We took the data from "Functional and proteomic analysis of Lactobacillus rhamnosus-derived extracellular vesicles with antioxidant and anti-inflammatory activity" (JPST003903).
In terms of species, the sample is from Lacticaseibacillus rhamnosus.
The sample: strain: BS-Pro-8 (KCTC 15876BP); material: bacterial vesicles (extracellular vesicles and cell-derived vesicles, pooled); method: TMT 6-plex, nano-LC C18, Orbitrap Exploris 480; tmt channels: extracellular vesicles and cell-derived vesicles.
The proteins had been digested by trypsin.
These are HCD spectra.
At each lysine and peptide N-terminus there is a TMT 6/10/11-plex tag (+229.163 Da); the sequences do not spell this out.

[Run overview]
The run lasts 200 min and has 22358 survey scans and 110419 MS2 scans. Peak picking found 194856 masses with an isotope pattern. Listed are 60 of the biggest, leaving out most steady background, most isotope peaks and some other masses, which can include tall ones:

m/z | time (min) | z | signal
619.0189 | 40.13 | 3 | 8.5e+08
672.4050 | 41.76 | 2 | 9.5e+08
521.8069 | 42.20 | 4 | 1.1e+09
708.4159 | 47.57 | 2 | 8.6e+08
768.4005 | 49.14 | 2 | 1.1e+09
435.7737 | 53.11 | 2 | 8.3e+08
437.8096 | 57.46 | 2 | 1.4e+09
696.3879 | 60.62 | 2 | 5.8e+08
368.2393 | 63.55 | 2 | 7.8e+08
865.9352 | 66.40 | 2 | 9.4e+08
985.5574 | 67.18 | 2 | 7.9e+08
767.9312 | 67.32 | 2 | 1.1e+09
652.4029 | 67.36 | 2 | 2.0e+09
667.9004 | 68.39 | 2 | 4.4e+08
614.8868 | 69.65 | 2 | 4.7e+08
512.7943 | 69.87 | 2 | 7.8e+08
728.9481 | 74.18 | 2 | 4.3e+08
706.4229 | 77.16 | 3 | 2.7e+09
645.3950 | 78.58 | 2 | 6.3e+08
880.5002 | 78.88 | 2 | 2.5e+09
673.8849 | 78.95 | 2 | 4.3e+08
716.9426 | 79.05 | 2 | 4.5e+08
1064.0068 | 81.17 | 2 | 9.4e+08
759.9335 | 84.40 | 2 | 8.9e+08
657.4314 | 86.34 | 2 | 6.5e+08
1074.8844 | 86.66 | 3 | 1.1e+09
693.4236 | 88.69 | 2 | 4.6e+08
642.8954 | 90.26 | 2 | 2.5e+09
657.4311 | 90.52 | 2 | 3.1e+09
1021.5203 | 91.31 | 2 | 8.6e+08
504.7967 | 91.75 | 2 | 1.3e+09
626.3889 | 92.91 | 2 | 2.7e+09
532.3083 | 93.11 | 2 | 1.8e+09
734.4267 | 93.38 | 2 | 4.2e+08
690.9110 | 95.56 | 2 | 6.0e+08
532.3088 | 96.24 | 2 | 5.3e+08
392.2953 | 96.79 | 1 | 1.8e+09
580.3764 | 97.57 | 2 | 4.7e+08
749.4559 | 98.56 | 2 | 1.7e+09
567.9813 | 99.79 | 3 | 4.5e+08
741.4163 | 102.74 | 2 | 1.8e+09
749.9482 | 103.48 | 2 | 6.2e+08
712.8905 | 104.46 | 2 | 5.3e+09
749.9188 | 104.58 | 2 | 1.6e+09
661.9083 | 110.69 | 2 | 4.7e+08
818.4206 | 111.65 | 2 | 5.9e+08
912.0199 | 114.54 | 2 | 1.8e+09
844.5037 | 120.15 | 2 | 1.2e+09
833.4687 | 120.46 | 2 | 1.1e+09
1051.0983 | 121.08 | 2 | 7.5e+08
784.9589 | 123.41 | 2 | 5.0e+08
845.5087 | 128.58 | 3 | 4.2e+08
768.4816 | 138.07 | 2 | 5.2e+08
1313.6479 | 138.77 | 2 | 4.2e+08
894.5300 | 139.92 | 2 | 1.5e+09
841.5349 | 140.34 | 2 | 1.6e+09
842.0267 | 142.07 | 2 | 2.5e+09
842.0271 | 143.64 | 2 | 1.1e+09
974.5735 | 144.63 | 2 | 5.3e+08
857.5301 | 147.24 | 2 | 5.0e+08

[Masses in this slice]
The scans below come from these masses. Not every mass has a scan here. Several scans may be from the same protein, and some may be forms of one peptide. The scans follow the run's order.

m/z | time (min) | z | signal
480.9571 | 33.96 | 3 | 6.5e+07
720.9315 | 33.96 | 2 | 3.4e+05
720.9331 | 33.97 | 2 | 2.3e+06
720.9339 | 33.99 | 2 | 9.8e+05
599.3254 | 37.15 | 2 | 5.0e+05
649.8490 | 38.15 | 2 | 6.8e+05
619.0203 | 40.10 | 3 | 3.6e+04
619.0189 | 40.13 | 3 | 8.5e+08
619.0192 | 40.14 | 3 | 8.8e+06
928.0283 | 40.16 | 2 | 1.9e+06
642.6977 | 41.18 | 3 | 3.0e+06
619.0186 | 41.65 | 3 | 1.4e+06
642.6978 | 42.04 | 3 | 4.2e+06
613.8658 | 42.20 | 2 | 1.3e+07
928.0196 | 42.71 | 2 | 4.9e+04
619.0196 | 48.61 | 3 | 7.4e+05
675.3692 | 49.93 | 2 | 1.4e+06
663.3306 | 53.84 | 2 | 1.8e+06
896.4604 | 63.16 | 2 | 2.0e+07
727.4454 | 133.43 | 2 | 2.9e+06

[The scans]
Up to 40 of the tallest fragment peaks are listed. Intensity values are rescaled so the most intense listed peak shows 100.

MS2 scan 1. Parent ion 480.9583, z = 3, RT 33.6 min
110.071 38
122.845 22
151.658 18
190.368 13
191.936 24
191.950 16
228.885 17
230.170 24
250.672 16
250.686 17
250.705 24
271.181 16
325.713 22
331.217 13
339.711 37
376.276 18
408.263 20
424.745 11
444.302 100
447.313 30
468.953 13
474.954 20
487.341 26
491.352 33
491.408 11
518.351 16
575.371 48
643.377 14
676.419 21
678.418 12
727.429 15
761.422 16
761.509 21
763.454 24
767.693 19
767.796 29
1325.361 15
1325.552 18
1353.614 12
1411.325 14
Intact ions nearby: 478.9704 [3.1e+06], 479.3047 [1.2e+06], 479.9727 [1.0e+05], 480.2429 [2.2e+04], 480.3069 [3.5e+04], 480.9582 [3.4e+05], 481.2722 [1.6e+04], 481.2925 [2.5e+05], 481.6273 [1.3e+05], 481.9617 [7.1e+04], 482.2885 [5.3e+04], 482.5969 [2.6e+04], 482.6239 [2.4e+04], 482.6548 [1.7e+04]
Marked peaks: y1 at 376.276, y2 at 447.313, y3 at 518.351, y4 at 575.371, y5 at 676.419, y6 at 763.454, b1 at 331.217, b2 at 444.302, b4 at 678.418, b4++ at 339.711, b6-H2O++ at 424.745, p-H2O+++ at 474.954, immonium H at 110.071, tag ion at 230.170
Best match: TIPHSTGAAK, firm, 99%

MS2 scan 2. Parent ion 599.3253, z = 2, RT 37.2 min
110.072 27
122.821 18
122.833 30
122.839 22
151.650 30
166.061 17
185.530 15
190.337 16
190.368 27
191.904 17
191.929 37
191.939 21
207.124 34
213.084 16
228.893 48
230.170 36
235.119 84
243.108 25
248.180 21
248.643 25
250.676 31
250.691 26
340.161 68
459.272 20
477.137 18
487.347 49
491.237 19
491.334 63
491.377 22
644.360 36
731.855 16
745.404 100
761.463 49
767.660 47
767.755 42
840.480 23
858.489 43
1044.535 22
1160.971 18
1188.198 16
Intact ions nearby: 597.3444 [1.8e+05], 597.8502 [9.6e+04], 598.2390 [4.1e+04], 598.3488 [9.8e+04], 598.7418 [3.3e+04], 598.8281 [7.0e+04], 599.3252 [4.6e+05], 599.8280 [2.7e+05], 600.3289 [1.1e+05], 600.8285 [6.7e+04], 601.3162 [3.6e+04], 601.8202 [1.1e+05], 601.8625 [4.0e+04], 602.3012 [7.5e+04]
Marked peaks: y2 at 243.108, y3 at 340.161, b3 at 459.272, b5 at 644.360, b6 at 745.404, b7 at 858.489, b7-H2O at 840.480, immonium H at 110.072, tag ion at 230.170
Best match: SAAANTIPHS, firm, 99%

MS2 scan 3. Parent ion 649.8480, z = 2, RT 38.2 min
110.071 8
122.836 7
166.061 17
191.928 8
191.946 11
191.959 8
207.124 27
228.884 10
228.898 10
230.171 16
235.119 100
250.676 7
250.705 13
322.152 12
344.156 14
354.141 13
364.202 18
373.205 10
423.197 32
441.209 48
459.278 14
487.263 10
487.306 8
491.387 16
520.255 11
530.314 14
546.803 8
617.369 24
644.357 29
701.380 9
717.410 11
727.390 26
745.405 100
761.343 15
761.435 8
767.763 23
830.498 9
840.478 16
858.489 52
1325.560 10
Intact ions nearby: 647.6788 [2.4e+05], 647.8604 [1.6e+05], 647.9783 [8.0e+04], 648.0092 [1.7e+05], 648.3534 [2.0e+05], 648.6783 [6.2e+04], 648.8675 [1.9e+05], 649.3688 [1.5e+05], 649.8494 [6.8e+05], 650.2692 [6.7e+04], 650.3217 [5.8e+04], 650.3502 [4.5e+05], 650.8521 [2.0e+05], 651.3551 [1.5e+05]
Compared with scan 2, this peptide measures about 101.05 Da heavier. Shared peaks include that scan's b3, b5, b6 and b7. Moved by the same mass: that scan's y2 to 344.156 (y3 here), y3 to 441.209 (y4 here).
Marked peaks: y3 at 344.156, y4 at 441.209, b3 at 459.278, b4 at 530.314, b5 at 644.357, b6 at 745.405, b7 at 858.489, b9++ at 546.803, y4-H2O at 423.197, b6-H2O at 727.390, b7-H2O at 840.478, a6 at 717.410, a7 at 830.498, internal PH-CO at 207.124, internal PH at 235.119, internal PHS at 322.152, immonium H at 110.071, tag ion at 230.171
Best match: SAAANTIPHST, firm, 99%

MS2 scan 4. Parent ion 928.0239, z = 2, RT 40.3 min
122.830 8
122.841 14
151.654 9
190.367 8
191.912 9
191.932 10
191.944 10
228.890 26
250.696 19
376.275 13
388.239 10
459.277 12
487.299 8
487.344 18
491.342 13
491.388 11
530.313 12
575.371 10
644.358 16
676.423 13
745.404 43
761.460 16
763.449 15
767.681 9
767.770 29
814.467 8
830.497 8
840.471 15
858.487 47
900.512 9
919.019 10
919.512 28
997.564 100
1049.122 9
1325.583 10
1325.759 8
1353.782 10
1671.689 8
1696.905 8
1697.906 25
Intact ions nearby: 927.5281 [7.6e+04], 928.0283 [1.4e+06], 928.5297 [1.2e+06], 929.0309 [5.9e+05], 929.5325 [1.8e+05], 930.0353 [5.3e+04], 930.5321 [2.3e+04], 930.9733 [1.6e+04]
Relative to scan 1, this peptide measures about 414.18 Da heavier. The peaks in common include scan 1's y1, y4, y5 and y6. Shifted by that mass: that scan's b1 to 745.404 (b6 here), b2 to 858.487 (b7 here).
Marked peaks: y1 at 376.275, y4 at 575.371, y5 at 676.423, y6 at 763.449, y7 at 900.512, y8 at 997.564, b2 at 388.239, b3 at 459.277, b4 at 530.313, b5 at 644.358, b6 at 745.404, b7 at 858.487, b7-H2O at 840.471, a7 at 830.497, p-H2O++ at 919.019, p-NH3++ at 919.512
Best match: SAAANTIPHSTGAAK, firm, 99%

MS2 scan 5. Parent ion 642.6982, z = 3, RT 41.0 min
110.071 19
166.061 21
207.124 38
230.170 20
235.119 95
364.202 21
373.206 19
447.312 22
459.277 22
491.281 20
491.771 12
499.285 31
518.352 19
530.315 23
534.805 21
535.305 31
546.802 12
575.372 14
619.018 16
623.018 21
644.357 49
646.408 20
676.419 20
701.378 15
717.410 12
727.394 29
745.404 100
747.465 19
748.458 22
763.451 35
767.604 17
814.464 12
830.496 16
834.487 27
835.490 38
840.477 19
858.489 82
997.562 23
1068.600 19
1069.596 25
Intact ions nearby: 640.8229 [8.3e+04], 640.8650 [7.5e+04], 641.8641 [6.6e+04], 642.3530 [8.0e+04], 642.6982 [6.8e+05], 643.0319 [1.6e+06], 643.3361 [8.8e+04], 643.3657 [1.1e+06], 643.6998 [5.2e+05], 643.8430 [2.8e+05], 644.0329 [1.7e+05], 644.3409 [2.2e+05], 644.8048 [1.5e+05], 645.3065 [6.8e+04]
Against scan 4, the neutral mass is about 71.04 Da heavier. Recurring here: scan 4's b3, b4, b5, b6 and b7. Shifted by that mass: scan 4's y1 to 447.312 (y2 here), y4 to 646.408 (y5 here), y5 to 747.465 (y6 here), y6 to 834.487 (y7 here), y8 to 1068.600 (y9 here).
Marked peaks: y2 at 447.312, y3 at 518.352, y5 at 646.408, y6 at 747.465, y7 at 834.487, y9 at 1068.600, y9++ at 534.805, b3 at 459.277, b4 at 530.315, b5 at 644.357, b6 at 745.404, b7 at 858.489, b9++ at 546.802, b6-H2O at 727.394, b7-H2O at 840.477, a6 at 717.410, a7 at 830.496, internal PH-CO at 207.124, internal PH at 235.119, immonium H at 110.071, tag ion at 230.170, y9 isotope at 1069.596
Best match: SAAANTIPHSTGAAKA, firm, 99%

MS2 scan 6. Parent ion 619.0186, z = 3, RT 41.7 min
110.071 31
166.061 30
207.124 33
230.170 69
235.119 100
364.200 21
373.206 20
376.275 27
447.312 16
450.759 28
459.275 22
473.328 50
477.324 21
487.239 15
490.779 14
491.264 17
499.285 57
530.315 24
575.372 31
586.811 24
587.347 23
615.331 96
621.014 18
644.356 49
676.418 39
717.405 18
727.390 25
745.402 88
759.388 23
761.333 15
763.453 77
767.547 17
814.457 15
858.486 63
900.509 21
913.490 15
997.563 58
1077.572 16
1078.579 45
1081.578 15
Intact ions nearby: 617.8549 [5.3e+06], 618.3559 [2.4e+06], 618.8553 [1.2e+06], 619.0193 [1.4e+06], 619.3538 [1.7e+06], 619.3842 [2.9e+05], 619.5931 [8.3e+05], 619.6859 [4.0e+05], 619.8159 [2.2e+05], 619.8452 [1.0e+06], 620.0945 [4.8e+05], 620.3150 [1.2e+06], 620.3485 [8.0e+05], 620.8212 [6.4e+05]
Same neutral mass as scan 4, at another charge. The peaks in common include scan 4's b6, b7, y1, y4, y5, y6, y7 and y8.
Marked peaks: y1 at 376.275, y2 at 447.312, y4 at 575.372, y5 at 676.418, y6 at 763.453, y7 at 900.509, y7++ at 450.759, y8 at 997.563, y8++ at 499.285, b3 at 459.275, b4 at 530.315, b5 at 644.356, b6 at 745.402, b7 at 858.486, b6-H2O at 727.390, a6 at 717.405, internal PH-CO at 207.124, internal PH at 235.119, immonium H at 110.071, tag ion at 230.170
Best match: SAAANTIPHSTGAAK, firm, 99%

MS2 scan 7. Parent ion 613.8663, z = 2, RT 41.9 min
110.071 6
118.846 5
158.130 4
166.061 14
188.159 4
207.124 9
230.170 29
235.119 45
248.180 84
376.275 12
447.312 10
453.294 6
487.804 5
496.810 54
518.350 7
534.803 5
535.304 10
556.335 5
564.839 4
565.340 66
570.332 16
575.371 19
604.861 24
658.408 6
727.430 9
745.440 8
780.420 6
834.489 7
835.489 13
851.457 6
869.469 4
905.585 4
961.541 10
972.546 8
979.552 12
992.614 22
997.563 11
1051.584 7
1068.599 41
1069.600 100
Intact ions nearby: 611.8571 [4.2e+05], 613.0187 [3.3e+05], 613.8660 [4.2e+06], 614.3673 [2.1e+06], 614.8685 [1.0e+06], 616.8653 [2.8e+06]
Compared with scan 1, this peptide measures about 214.14 Da lighter. Recurring here: scan 1's y1, y2, y3 and y4.
Marked peaks: y1 at 376.275, y2 at 447.312, y3 at 518.350, y4 at 575.371, b6 at 780.420, b7 at 851.457, y5-H2O at 658.408, y6-H2O at 745.440, p-H2O++ at 604.861, immonium H at 110.071, tag ion at 230.170
Best match: PHSTGAAK, fair, 80% or something unlisted, speculative, 20%

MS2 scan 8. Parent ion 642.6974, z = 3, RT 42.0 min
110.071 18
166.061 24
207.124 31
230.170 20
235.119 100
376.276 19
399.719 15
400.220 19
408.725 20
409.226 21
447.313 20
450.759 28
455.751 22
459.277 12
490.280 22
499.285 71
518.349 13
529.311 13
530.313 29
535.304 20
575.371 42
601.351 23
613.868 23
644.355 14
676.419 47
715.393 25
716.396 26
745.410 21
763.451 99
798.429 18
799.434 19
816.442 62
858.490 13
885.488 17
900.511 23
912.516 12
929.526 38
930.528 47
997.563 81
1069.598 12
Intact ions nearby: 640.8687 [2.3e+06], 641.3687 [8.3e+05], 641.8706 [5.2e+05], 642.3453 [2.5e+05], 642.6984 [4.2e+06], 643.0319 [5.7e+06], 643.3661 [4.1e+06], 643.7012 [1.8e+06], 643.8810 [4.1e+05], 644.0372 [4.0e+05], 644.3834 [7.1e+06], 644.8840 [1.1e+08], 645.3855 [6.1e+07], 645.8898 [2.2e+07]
The same precursor as scan 5. Shared peaks include scan 5's b3, b4, b5, b6, b7, y2 and y3.
Marked peaks: y2 at 447.313, y3 at 518.349, b3 at 459.277, b4 at 530.313, b5 at 644.355, b6 at 745.410, b7 at 858.490, immonium H at 110.071, tag ion at 230.170
Best match: SAAANTIPHSTGAAKA, good, 85% or something unlisted, speculative, 15%

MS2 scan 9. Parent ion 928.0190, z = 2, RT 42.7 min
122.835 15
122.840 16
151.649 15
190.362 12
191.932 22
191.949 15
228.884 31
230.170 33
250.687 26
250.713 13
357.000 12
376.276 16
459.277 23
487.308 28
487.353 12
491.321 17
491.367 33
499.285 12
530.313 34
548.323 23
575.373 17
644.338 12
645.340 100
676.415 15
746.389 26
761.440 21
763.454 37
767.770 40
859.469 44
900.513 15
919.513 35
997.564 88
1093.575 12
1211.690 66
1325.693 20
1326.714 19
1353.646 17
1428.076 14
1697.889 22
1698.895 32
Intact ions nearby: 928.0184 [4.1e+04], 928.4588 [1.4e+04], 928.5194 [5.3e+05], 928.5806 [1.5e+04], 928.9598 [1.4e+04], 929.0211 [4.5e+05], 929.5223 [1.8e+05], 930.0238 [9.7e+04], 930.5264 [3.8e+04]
Same precursor as scan 4, but 2 min later. Recurring here: scan 4's b3, b4, y1, y4, y5, y6, y7 and y8.
Marked peaks: y1 at 376.276, y4 at 575.373, y5 at 676.415, y6 at 763.454, y7 at 900.513, y8 at 997.564, y8++ at 499.285, y10 at 1211.690, b3 at 459.277, b4 at 530.313, p-NH3++ at 919.513, tag ion at 230.170
Best match: SAAANTIPHSTGAAK, good, 90%

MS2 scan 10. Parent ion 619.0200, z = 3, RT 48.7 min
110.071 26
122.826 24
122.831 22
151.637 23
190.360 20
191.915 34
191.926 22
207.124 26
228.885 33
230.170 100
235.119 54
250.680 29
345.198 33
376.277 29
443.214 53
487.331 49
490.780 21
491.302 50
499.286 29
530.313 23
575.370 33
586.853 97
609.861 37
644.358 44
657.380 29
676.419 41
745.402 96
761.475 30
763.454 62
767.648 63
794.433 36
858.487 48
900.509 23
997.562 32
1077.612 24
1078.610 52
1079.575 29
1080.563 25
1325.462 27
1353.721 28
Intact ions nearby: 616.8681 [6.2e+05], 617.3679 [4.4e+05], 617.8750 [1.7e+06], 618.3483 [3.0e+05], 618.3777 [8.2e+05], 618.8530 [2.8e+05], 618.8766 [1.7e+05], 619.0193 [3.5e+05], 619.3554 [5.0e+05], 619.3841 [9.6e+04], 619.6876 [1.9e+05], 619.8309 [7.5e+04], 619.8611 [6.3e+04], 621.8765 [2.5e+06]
The same precursor as scan 6, but 7 min later. Recurring here: scan 6's b7, y1, y4, y5, y6, y7, y8 and y8++.
Marked peaks: y1 at 376.277, y4 at 575.370, y5 at 676.419, y6 at 763.454, y7 at 900.509, y8 at 997.562, y8++ at 499.286, b4 at 530.313, b5 at 644.358, b6 at 745.402, b7 at 858.487, immonium H at 110.071, tag ion at 230.170
Best match: SAAANTIPHSTGAAK, firm, 99%

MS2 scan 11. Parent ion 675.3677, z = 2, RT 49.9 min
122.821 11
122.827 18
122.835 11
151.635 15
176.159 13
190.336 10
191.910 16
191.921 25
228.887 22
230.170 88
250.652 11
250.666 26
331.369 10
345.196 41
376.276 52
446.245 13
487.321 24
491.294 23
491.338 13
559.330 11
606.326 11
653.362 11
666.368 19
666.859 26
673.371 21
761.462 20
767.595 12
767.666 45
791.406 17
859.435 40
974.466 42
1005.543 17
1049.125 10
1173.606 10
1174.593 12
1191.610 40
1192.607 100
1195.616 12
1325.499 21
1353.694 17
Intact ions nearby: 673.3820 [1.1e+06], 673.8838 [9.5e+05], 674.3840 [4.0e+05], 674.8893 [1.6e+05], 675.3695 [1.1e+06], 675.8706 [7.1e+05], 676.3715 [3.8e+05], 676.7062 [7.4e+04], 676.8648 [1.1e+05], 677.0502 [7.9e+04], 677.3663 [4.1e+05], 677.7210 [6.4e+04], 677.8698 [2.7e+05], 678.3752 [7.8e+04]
Marked peaks: y1 at 376.276, y2 at 491.294, y3 at 606.326, y5 at 791.406, y7 at 1005.543, b1 at 345.196, b2 at 446.245, b3 at 559.330, b4 at 673.371, b6 at 859.435, b7 at 974.466, p-H2O++ at 666.368, p-NH3++ at 666.859, tag ion at 230.170
Best match: DTLNADDK, firm, 99%

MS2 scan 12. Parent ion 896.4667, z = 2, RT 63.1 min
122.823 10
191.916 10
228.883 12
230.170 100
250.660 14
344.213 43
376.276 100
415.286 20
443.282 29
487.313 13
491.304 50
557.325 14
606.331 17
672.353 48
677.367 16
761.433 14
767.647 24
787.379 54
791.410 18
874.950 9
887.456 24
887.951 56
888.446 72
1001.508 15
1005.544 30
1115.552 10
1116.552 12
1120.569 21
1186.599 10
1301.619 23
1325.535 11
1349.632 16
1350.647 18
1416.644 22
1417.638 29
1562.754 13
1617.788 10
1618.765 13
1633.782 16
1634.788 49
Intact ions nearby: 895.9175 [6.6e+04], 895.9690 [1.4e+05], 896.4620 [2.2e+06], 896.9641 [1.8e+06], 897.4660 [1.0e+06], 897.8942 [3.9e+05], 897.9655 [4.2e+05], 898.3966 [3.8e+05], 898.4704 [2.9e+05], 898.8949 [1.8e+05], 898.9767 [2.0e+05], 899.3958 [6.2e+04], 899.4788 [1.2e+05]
Compared with scan 11, the neutral mass is about 442.20 Da heavier. Shared peaks include scan 11's y1, y2, y3, y5 and y7. Shifted by that mass: scan 11's b1 to 787.379 (b5 here), b3 to 1001.508 (b7 here), b4 to 1115.552 (b8 here), b6 to 1301.619 (b10 here), b7 to 1416.644 (b11 here).
Marked peaks: y1 at 376.276, y2 at 491.304, y3 at 606.331, y4 at 677.367, y5 at 791.410, y7 at 1005.544, y8 at 1120.569, y10 at 1349.632, b1 at 344.213, b2 at 443.282, b3 at 557.325, b4 at 672.353, b5 at 787.379, b7 at 1001.508, b8 at 1115.552, b9 at 1186.599, b10 at 1301.619, b11 at 1416.644, a2 at 415.286, p-H2O++ at 887.456, p-NH3++ at 887.951, tag ion at 230.170, p-NH3++ isotope at 888.446, b8 isotope at 1116.552, y10 isotope at 1350.647, b11 isotope at 1417.638
Best match: NVNDDTLNADDK, firm, 99%

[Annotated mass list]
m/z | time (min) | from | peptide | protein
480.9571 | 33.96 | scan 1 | TIPHSTGAAK | gap
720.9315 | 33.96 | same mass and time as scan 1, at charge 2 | TIPHSTGAAK | gap
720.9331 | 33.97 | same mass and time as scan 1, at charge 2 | TIPHSTGAAK | gap
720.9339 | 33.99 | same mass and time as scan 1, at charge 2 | TIPHSTGAAK | gap
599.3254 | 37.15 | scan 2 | SAAANTIPHS | gap
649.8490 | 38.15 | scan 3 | SAAANTIPHST | gap
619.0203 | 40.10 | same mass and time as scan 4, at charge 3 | SAAANTIPHSTGAAK | gap
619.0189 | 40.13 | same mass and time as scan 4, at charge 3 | SAAANTIPHSTGAAK | gap
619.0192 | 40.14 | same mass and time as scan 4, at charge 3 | SAAANTIPHSTGAAK | gap
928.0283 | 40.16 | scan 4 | SAAANTIPHSTGAAK | gap
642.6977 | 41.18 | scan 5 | SAAANTIPHSTGAAKA | gap
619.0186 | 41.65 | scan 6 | SAAANTIPHSTGAAK | gap
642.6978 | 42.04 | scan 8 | SAAANTIPHSTGAAKA | gap
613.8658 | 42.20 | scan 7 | PHSTGAAK (uncertain) | gap, if the peptide is right
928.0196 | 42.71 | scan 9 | SAAANTIPHSTGAAK | gap
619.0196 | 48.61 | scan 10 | SAAANTIPHSTGAAK | gap
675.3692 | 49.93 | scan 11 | DTLNADDK | gap
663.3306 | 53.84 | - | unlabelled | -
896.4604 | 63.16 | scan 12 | NVNDDTLNADDK | gap
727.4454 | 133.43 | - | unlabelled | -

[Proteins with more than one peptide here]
- Scans 1, 2, 3, 4, 5, 6, 8, 9, 10, 11 and 12: 7 peptides of Glyceraldehyde-3-phosphate dehydrogenase (gap, A0A0E3CRJ7). These scans cover residues 137-148 and 205-220 of its 340 residues. Scan 7 may belong here too.